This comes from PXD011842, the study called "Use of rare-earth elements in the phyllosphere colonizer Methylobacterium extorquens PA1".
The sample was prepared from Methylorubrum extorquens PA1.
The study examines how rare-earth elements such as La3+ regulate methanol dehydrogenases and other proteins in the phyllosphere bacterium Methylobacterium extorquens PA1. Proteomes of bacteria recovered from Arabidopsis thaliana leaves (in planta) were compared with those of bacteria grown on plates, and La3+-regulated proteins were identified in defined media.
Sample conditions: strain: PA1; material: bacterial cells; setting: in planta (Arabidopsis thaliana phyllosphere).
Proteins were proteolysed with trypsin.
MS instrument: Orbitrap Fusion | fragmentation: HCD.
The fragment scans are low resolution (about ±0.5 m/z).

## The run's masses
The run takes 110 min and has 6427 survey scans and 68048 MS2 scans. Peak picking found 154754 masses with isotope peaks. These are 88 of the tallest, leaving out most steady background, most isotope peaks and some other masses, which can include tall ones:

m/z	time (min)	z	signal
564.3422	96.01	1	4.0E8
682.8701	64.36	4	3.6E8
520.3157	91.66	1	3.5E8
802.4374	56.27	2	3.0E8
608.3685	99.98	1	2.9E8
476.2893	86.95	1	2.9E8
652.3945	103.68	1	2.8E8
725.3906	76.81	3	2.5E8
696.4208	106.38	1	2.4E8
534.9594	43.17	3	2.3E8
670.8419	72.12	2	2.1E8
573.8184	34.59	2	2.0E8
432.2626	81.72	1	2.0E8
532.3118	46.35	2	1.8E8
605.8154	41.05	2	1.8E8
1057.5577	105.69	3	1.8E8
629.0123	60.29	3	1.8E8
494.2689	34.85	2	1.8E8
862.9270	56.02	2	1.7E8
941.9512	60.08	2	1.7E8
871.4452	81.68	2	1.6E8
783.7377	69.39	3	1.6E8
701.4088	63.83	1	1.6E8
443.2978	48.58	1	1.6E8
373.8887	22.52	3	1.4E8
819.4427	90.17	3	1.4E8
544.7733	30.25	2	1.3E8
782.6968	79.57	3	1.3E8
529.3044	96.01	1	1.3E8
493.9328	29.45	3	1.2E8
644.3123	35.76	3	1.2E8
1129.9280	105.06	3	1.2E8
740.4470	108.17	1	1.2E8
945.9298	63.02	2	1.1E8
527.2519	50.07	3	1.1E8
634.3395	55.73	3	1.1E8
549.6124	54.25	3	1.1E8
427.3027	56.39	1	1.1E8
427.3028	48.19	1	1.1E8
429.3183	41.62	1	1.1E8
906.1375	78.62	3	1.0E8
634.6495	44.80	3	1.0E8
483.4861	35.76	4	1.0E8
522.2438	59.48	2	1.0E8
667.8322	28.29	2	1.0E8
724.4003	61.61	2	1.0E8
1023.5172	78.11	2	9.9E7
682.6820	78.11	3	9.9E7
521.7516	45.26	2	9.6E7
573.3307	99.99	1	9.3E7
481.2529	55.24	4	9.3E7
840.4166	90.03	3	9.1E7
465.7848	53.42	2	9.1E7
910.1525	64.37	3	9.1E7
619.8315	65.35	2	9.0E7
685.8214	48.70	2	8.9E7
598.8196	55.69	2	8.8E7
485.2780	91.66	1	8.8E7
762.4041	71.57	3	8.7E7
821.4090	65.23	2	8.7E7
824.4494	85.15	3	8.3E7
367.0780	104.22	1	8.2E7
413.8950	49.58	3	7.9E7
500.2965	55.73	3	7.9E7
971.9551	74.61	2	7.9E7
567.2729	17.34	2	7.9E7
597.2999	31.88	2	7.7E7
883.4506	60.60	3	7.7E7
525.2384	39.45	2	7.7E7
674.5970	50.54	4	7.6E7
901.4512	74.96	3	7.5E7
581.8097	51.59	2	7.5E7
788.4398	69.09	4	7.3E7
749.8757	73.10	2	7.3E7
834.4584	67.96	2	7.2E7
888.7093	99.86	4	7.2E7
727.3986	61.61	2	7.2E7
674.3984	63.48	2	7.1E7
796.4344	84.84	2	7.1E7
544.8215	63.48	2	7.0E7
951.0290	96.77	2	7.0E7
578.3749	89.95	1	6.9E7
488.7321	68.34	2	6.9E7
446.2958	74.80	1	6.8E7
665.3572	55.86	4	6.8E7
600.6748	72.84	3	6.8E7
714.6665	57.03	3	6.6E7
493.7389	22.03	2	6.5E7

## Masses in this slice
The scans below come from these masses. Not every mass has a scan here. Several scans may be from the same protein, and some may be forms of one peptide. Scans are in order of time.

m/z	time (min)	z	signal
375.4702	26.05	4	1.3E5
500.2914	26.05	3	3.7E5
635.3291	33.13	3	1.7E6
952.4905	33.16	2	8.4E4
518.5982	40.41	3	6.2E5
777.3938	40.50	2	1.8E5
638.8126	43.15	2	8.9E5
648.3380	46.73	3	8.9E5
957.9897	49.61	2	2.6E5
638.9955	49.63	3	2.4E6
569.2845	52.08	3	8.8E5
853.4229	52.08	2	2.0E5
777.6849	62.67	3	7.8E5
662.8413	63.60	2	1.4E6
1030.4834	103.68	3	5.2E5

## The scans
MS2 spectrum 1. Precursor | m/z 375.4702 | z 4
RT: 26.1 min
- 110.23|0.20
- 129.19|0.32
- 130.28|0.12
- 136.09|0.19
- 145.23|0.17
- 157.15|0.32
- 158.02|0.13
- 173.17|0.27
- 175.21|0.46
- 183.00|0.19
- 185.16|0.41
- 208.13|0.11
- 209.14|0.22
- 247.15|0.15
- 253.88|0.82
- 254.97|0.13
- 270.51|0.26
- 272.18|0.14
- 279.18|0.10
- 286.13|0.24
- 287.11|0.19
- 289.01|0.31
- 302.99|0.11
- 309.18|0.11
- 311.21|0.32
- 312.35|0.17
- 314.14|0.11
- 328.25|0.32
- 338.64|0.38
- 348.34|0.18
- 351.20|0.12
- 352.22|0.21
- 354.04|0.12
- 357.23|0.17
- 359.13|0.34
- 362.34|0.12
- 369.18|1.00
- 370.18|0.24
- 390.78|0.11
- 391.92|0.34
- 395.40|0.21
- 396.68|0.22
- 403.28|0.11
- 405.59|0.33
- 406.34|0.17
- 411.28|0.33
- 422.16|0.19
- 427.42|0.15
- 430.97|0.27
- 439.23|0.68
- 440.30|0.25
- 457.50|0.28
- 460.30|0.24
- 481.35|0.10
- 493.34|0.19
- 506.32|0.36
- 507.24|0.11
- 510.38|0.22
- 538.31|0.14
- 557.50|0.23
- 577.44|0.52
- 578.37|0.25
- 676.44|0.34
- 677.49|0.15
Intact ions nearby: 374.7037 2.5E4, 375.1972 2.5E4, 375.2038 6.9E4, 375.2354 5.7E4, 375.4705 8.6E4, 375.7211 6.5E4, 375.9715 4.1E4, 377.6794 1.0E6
Rank 1: RPGQVTALVAHPPR (high)
Source protein: Xanthine dehydrogenase family protein molybdopterin-binding subunit (KEC54_04570, A0AAX3WJ36, Methylorubrum extorquens)
Fragment matches:
immonium H 110.23
a1 129.19
y1-H2O 157.15
y1 175.21
y3++ 185.16
y2 272.18
b3 311.21
y3-H2O 351.20
y3 369.18
y3 M+1 370.18
y7++ 395.40
y8++ 430.97
b4 439.23
b4 M+1 440.30
y9++ 481.35
y4 506.32
y4 M+1 507.24
b5 538.31
y5 577.44
y5 M+1 578.37
y6 676.44
y6 M+1 677.49

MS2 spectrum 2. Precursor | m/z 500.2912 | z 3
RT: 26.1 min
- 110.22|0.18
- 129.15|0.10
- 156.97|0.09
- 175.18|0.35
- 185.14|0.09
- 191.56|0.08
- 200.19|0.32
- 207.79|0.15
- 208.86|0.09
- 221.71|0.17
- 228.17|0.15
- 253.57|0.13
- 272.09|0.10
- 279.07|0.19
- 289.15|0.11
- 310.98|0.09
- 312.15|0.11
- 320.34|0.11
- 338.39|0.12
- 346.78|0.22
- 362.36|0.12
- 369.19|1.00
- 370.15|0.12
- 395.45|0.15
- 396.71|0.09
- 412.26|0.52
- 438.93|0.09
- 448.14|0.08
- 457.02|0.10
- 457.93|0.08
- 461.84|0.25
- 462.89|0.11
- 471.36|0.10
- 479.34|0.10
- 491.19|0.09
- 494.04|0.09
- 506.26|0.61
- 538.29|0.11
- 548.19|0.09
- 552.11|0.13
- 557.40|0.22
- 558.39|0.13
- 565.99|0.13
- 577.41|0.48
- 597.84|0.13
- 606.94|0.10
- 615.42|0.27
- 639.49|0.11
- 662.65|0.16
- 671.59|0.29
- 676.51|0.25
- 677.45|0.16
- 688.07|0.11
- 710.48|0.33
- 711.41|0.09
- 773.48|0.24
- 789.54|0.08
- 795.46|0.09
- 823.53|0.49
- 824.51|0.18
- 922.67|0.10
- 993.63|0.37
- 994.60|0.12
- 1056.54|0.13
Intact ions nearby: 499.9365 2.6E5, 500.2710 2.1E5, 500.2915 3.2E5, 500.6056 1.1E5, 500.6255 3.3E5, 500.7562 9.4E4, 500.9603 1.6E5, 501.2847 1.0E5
The same neutral mass as scan 1, at another charge and at about the same time. The peaks in common include scan 1's y1, y2, y3, y3++, y4, y5, y6 and y7++.
Rank 1: RPGQVTALVAHPPR (high)
Source protein: Xanthine dehydrogenase family protein molybdopterin-binding subunit (KEC54_04570, A0AAX3WJ36, Methylorubrum extorquens)
Fragment matches:
immonium H 110.22
a1 129.15
y1 175.18
y3++ 185.14
y2 272.09
b6++ 320.34
b7-H2O++ 346.78
y3 369.19
y3 M+1 370.15
y7++ 395.45
b8++ 412.26
b9++ 461.84
y4 506.26
b5 538.29
b11++ 565.99
y5 577.41
b6 639.49
y6 676.51
b7 710.48
b7 M+1 711.41
y7 789.54
b8 823.53
b8 M+1 824.51
b9 922.67
b10 993.63
b10 M+1 994.60

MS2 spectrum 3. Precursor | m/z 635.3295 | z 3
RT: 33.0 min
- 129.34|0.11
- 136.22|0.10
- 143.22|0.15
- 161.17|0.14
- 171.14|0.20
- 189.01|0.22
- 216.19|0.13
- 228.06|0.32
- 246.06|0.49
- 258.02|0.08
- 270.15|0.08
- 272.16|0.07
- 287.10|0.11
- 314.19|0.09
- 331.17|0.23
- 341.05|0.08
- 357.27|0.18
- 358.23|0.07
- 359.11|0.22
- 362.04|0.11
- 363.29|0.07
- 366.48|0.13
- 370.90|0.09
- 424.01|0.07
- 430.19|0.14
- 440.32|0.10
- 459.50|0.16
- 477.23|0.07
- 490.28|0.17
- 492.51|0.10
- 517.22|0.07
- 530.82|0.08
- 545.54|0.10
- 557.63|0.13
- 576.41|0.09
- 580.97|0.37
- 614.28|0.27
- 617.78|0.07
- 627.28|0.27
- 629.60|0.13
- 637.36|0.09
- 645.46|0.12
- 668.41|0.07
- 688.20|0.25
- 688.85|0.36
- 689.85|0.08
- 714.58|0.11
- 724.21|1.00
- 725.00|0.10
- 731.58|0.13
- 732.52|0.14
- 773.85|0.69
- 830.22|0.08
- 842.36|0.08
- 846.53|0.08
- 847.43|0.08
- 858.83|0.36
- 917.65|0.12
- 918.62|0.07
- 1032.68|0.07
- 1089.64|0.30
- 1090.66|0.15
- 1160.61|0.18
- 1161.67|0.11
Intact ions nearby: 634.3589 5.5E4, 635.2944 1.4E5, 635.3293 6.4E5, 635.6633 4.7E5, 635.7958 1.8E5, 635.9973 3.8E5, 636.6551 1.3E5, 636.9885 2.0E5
Rank 1: TSGLVASQAGDADGAIKGSAK (high)
Source protein: Xanthine dehydrogenase family protein molybdopterin-binding subunit (KEC54_04570, A0AAX3WJ36, Methylorubrum extorquens)
Fragment matches:
b2 189.01
b3-H2O 228.06
b3 246.06
y3-H2O 287.10
a4 331.17
b4 359.11
y4 362.04
y8++ 366.48
y14+++ or a5 430.19
b5-H2O 440.32
y10++ or y15+++ 459.50
y5 490.28
y11++ 517.22
y12++ 545.54
y13++ 580.97
parent-H2O+++ 629.60
y15++ 688.20
y16++ 724.21
y17++ 773.85
y18++ 830.22
y9 846.53
y19++ 858.83
y11 1032.68
y12 1089.64
y12 M+1 1090.66
y13 1160.61
y13 M+1 1161.67

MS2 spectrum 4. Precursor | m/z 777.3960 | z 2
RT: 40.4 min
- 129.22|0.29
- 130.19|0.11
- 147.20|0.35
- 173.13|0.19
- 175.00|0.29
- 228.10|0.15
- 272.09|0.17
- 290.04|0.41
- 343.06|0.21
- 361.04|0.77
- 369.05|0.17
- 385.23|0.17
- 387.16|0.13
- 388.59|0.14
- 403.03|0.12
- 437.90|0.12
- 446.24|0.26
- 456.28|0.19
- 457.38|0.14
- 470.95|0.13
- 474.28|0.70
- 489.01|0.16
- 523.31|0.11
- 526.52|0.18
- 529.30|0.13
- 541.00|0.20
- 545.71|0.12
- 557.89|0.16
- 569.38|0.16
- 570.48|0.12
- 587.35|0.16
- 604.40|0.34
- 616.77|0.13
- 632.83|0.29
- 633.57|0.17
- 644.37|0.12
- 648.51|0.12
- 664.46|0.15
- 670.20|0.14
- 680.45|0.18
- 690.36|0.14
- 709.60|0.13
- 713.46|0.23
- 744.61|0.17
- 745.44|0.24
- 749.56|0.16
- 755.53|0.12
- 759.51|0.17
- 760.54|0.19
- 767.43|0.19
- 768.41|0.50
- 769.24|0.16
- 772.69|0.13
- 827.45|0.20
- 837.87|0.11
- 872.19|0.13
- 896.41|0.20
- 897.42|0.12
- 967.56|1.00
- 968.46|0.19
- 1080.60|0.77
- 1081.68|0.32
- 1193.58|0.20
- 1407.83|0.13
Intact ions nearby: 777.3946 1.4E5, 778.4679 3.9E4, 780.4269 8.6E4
Rank 1: SSDAILAEYRETAK (high)
Source protein: Xanthine dehydrogenase family protein molybdopterin-binding subunit (KEC54_04570, A0AAX3WJ36, Methylorubrum extorquens)
Fragment matches:
y1-H2O 129.22
y1 or a2 147.20
b2 175.00
b3-H2O 272.09
b3 290.04
b4-H2O 343.06
b4 361.04
a5 446.24
b5-H2O 456.28
b5 474.28
y9++ 541.00
b6-H2O 569.38
b6 587.35
y5 604.40
y11++ 632.83
y12++ 690.36
y6 767.43
parent-H2O++ 768.41
y7 896.41
y7 M+1 897.42
y8 967.56
y8 M+1 968.46
y9 1080.60
y9 M+1 1081.68
y10 1193.58
b13 1407.83

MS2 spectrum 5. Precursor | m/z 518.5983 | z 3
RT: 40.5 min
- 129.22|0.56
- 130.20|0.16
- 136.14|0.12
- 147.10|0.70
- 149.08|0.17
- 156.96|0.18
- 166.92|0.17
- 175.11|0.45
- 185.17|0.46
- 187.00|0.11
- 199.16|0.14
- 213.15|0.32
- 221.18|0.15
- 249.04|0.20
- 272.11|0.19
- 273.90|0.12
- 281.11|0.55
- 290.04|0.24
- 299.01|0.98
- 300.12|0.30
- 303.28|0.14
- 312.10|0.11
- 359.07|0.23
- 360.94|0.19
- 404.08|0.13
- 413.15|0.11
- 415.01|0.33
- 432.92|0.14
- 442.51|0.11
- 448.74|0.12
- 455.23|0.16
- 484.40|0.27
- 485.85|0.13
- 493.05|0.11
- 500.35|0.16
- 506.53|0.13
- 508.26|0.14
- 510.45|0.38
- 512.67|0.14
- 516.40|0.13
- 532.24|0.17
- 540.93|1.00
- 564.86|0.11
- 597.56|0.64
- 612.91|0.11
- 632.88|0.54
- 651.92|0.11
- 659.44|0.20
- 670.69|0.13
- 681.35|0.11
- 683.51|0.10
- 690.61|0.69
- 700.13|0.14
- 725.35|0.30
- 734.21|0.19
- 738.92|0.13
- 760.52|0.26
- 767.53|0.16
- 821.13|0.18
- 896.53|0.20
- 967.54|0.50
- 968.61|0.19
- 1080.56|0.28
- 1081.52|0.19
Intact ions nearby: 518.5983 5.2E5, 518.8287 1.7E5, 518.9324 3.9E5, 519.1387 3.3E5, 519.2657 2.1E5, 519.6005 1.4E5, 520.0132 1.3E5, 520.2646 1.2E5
Same neutral mass as scan 4, in a different charge state and at about the same time. The peaks in common include that scan's b3, y6, y7, y8, y9, y9++, y11++ and y12++.
Rank 1: SSDAILAEYRETAK (high)
Source protein: Xanthine dehydrogenase family protein molybdopterin-binding subunit (KEC54_04570, A0AAX3WJ36, Methylorubrum extorquens)
Fragment matches:
immonium Y 136.14
y1 147.10
b2 175.11
b3-H2O 272.11
b3 290.04
y7++ 448.74
y8++ 484.40
parent-H2O+++ 512.67
y9++ 540.93
y10++ 597.56
y11++ 632.88
y12++ 690.61
y13++ 734.21
y6 767.53
y7 896.53
y8 967.54
y8 M+1 968.61
y9 1080.56
y9 M+1 1081.52

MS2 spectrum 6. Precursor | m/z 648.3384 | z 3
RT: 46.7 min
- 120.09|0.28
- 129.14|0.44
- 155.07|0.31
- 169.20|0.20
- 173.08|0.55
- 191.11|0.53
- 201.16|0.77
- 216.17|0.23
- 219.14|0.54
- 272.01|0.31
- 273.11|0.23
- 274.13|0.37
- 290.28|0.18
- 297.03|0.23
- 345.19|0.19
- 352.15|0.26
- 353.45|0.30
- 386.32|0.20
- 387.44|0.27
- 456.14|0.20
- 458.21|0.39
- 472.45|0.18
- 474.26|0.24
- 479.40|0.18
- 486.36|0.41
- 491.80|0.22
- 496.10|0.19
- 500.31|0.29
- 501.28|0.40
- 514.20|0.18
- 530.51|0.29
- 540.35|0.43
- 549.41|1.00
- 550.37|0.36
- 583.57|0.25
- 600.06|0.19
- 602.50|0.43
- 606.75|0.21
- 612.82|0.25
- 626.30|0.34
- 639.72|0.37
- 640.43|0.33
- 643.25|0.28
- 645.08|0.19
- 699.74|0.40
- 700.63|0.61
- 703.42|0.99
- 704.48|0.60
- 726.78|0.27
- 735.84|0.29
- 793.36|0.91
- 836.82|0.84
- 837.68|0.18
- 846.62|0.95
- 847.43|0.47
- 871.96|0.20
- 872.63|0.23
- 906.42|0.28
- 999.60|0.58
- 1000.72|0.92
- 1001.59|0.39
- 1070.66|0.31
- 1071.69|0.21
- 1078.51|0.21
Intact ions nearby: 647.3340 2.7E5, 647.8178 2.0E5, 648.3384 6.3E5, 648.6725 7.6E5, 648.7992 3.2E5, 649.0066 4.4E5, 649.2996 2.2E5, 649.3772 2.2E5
Rank 1: AEASDALSKAPAQPNAFVR (high)
Source protein: Xanthine dehydrogenase family protein molybdopterin-binding subunit (KEC54_04570, A0AAX3WJ36, Methylorubrum extorquens)
Fragment matches:
immonium F 120.09
a2 173.08
b2 201.16
b3 272.01
y2 274.13
y6++ 352.15
b5-H2O 456.14
b5 474.26
y9++ 500.31
y11++ 600.06
y12++ 643.25
y13++ 699.74
y6 703.42
b15++ or y14-H2O++ 726.78
y14++ 735.84
y15++ 793.36
y16++ 836.82
y17++ 871.96
y9 999.60
y10 1070.66
y10 M+1 1071.69

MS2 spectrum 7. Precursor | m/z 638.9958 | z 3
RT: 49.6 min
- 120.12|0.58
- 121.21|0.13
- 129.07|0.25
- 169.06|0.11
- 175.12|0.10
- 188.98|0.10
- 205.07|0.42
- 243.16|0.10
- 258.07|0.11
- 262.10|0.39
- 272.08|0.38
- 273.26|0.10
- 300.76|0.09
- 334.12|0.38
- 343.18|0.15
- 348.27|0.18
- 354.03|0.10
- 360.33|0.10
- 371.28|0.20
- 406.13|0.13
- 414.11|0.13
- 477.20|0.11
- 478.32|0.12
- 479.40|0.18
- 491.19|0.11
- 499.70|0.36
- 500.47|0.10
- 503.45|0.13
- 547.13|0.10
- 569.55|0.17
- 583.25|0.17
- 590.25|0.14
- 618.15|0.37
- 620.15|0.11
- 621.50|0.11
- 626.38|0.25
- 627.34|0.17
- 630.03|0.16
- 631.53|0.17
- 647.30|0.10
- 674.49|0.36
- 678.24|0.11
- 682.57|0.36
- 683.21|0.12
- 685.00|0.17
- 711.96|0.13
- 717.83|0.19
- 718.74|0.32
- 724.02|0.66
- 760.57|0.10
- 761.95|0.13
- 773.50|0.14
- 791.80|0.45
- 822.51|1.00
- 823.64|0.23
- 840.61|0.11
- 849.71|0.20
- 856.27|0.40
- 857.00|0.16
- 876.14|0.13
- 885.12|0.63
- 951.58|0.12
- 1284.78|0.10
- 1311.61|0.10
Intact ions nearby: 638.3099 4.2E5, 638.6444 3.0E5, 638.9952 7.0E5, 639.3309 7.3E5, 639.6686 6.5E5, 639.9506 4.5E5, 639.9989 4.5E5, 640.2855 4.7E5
Rank 1: FGEFAEAAAAKPVPQEPR (high)
Source protein: Xanthine dehydrogenase family protein molybdopterin-binding subunit (KEC54_04570, A0AAX3WJ36, Methylorubrum extorquens)
Fragment matches:
immonium F 120.12
y1 175.12
b2 205.07
y2 272.08
b3 334.12
y10++ or b11++ 547.13
y17+++ 590.25
y12++ 618.15
y5 626.38
y13++ 682.57
b14-H2O++ 685.00
y14++ 717.83
y15++ 791.80
y7 822.51
y7 M+1 823.64
y16++ 856.27

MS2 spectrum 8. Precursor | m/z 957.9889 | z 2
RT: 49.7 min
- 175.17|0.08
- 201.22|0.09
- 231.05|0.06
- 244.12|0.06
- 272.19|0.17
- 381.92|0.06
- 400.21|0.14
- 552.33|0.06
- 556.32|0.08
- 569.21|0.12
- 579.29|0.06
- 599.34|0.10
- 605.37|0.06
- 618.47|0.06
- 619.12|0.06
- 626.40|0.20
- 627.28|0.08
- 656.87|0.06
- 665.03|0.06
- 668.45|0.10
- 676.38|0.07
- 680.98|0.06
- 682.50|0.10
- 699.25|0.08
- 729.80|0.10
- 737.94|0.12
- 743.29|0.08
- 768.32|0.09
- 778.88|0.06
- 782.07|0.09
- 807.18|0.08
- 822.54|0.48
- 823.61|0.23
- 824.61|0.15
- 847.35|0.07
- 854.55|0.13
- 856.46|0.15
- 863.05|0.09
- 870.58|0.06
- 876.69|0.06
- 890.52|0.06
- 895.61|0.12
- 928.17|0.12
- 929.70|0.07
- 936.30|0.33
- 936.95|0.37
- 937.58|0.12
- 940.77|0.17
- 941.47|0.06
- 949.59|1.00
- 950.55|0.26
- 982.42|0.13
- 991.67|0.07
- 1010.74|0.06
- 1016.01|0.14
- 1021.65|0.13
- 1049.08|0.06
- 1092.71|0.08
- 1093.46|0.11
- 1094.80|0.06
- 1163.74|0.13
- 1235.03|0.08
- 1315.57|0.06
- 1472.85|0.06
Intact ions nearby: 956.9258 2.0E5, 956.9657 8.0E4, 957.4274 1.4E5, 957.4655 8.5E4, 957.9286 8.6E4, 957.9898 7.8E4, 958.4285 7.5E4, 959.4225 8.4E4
Same neutral mass as scan 7, in a different charge state and at about the same time. Recurring here: scan 7's y1, y2, y5, y7 and y13++.
Rank 1: FGEFAEAAAAKPVPQEPR (high)
Source protein: Xanthine dehydrogenase family protein molybdopterin-binding subunit (KEC54_04570, A0AAX3WJ36, Methylorubrum extorquens)
Fragment matches:
y1 175.17
y2 272.19
b5 552.33
y5 626.40
y5 M+1 627.28
y13++ 682.50
y7 822.54
y7 M+1 823.61
y9 1021.65
y10 1092.71
b11 1093.46
y11 1163.74

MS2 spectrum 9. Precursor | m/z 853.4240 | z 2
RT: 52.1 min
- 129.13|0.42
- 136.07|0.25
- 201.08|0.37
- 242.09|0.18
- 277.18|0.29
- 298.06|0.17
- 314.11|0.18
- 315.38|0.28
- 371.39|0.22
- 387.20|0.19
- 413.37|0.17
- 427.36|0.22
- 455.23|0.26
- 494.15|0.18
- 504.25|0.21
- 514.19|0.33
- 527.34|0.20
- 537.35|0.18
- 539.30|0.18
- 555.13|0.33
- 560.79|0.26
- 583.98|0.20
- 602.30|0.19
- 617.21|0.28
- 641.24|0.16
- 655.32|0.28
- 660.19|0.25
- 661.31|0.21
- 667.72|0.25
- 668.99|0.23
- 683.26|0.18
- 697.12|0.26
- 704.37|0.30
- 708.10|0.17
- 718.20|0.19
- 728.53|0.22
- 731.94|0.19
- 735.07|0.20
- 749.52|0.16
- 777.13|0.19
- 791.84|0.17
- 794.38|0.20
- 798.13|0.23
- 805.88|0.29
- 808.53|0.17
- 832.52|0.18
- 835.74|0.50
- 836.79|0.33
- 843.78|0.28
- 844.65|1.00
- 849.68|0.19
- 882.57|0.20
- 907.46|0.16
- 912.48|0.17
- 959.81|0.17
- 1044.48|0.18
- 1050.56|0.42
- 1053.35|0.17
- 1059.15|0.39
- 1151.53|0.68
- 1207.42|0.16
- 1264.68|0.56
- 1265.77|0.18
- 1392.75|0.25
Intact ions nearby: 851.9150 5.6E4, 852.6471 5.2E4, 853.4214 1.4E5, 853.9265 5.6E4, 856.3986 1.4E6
Rank 1: EALKITWDDSAAETR (fairly high)
Source protein: Xanthine dehydrogenase family protein molybdopterin-binding subunit (KEC54_04570, A0AAX3WJ36, Methylorubrum extorquens)
Fragment matches:
b2 201.08
b3 314.11
y3-H2O 387.20
a5 527.34
b5-H2O 537.35
b5 555.13
y12++ 697.12
y7 749.52
parent-H2O++ 844.65
y9 1050.56
y10 1151.53
y11 1264.68
y11 M+1 1265.77
y12 1392.75

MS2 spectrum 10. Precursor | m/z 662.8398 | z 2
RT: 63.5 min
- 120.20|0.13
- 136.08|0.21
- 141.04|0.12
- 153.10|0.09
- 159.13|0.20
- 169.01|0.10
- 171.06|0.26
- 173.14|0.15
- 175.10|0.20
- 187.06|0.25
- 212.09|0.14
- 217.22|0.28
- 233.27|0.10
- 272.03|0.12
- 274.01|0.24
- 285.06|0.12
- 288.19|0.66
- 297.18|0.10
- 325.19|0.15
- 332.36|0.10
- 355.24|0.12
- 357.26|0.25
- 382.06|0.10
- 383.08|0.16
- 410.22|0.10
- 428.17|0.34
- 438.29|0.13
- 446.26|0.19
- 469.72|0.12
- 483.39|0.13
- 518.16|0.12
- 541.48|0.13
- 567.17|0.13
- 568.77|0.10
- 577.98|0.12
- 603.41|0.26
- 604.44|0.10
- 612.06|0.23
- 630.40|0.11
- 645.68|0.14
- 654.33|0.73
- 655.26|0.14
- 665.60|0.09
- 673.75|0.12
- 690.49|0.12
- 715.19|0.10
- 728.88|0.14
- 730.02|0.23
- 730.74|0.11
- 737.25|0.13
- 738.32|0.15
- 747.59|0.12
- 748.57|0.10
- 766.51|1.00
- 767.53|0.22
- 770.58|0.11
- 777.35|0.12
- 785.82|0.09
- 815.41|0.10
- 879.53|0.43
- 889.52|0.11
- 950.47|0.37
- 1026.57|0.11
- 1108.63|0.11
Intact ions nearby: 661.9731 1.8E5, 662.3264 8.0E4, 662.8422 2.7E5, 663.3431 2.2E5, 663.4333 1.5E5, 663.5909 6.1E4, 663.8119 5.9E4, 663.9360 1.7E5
Rank 1: TDGTAIYSLDIR (high)
Source protein: Xanthine dehydrogenase family protein molybdopterin-binding subunit (KEC54_04570, A0AAX3WJ36, Methylorubrum extorquens)
Fragment matches:
immonium Y 136.08
y1 175.10
b2 217.22
b3 274.01
y2 288.19
b4-H2O 357.26
b5-H2O 428.17
b5 446.26
y5 603.41
y5 M+1 604.44
parent-H2O++ 654.33
y6 766.51
y6 M+1 767.53
y7 879.53
y8 950.47
y10 1108.63

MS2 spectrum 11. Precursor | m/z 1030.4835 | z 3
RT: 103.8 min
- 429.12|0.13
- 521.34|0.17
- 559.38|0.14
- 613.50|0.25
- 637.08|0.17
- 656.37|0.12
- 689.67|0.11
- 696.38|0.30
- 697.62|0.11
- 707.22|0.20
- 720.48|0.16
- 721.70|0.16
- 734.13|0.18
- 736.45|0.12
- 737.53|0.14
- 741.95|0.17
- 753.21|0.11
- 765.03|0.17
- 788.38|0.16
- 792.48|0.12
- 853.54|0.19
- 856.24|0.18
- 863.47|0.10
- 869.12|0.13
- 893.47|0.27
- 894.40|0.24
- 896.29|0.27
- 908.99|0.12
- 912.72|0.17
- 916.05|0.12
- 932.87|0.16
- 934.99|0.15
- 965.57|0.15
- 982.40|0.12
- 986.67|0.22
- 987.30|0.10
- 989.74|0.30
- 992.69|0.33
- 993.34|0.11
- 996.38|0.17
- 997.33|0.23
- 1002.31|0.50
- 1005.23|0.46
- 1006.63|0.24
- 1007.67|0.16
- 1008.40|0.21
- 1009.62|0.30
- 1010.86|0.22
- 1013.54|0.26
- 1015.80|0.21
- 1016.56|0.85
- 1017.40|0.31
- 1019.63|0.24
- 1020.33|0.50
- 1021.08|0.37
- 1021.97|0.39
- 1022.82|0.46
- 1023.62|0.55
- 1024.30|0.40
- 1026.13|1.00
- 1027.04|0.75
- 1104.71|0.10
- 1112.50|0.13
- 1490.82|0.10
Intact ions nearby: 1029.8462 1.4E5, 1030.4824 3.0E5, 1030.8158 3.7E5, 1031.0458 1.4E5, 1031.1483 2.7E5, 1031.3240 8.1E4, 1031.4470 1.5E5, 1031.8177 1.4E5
Rank 1: HLDMGQGNTTGLTTILADELDADWSQMR (fairly high)
Source protein: a variant or close relative of Xanthine dehydrogenase family protein molybdopterin-binding subunit (KEC54_04570, A0AAX3WJ36, Methylorubrum extorquens)
Fragment matches:
y4 521.34
b12++ 613.50
y5 707.22
b8 853.54
y7 893.47
y16++ 932.87
y17++ 989.74
y8 1008.40
b11 1112.50

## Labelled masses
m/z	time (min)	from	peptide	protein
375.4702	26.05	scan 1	RPGQVTALVAHPPR	Xanthine dehydrogenase family protein molybdopterin-binding subunit (A0AAX3WJ36)
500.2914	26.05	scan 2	RPGQVTALVAHPPR	Xanthine dehydrogenase family protein molybdopterin-binding subunit (A0AAX3WJ36)
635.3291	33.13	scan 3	TSGLVASQAGDADGAIKGSAK	Xanthine dehydrogenase family protein molybdopterin-binding subunit (A0AAX3WJ36)
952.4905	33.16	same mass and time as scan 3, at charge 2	TSGLVASQAGDADGAIKGSAK	Xanthine dehydrogenase family protein molybdopterin-binding subunit (A0AAX3WJ36)
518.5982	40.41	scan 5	SSDAILAEYRETAK	Xanthine dehydrogenase family protein molybdopterin-binding subunit (A0AAX3WJ36)
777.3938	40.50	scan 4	SSDAILAEYRETAK	Xanthine dehydrogenase family protein molybdopterin-binding subunit (A0AAX3WJ36)
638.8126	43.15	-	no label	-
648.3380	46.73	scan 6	AEASDALSKAPAQPNAFVR	Xanthine dehydrogenase family protein molybdopterin-binding subunit (A0AAX3WJ36)
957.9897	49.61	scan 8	FGEFAEAAAAKPVPQEPR	Xanthine dehydrogenase family protein molybdopterin-binding subunit (A0AAX3WJ36)
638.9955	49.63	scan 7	FGEFAEAAAAKPVPQEPR	Xanthine dehydrogenase family protein molybdopterin-binding subunit (A0AAX3WJ36)
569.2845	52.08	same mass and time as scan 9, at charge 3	EALKITWDDSAAETR	Xanthine dehydrogenase family protein molybdopterin-binding subunit (A0AAX3WJ36)
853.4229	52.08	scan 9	EALKITWDDSAAETR	Xanthine dehydrogenase family protein molybdopterin-binding subunit (A0AAX3WJ36)
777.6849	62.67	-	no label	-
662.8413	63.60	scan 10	TDGTAIYSLDIR	Xanthine dehydrogenase family protein molybdopterin-binding subunit (A0AAX3WJ36)
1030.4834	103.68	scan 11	HLDMGQGNTTGLTTILADELDADWSQMR	a variant or close relative of Xanthine dehydrogenase family protein molybdopterin-binding subunit (A0AAX3WJ36)

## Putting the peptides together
- Scans 1, 2, 3, 4, 5, 6, 7, 8, 9, 10 and 11: 8 peptides of Xanthine dehydrogenase family protein molybdopterin-binding subunit (KEC54_04570, A0AAX3WJ36, Methylorubrum extorquens) or of its close relatives.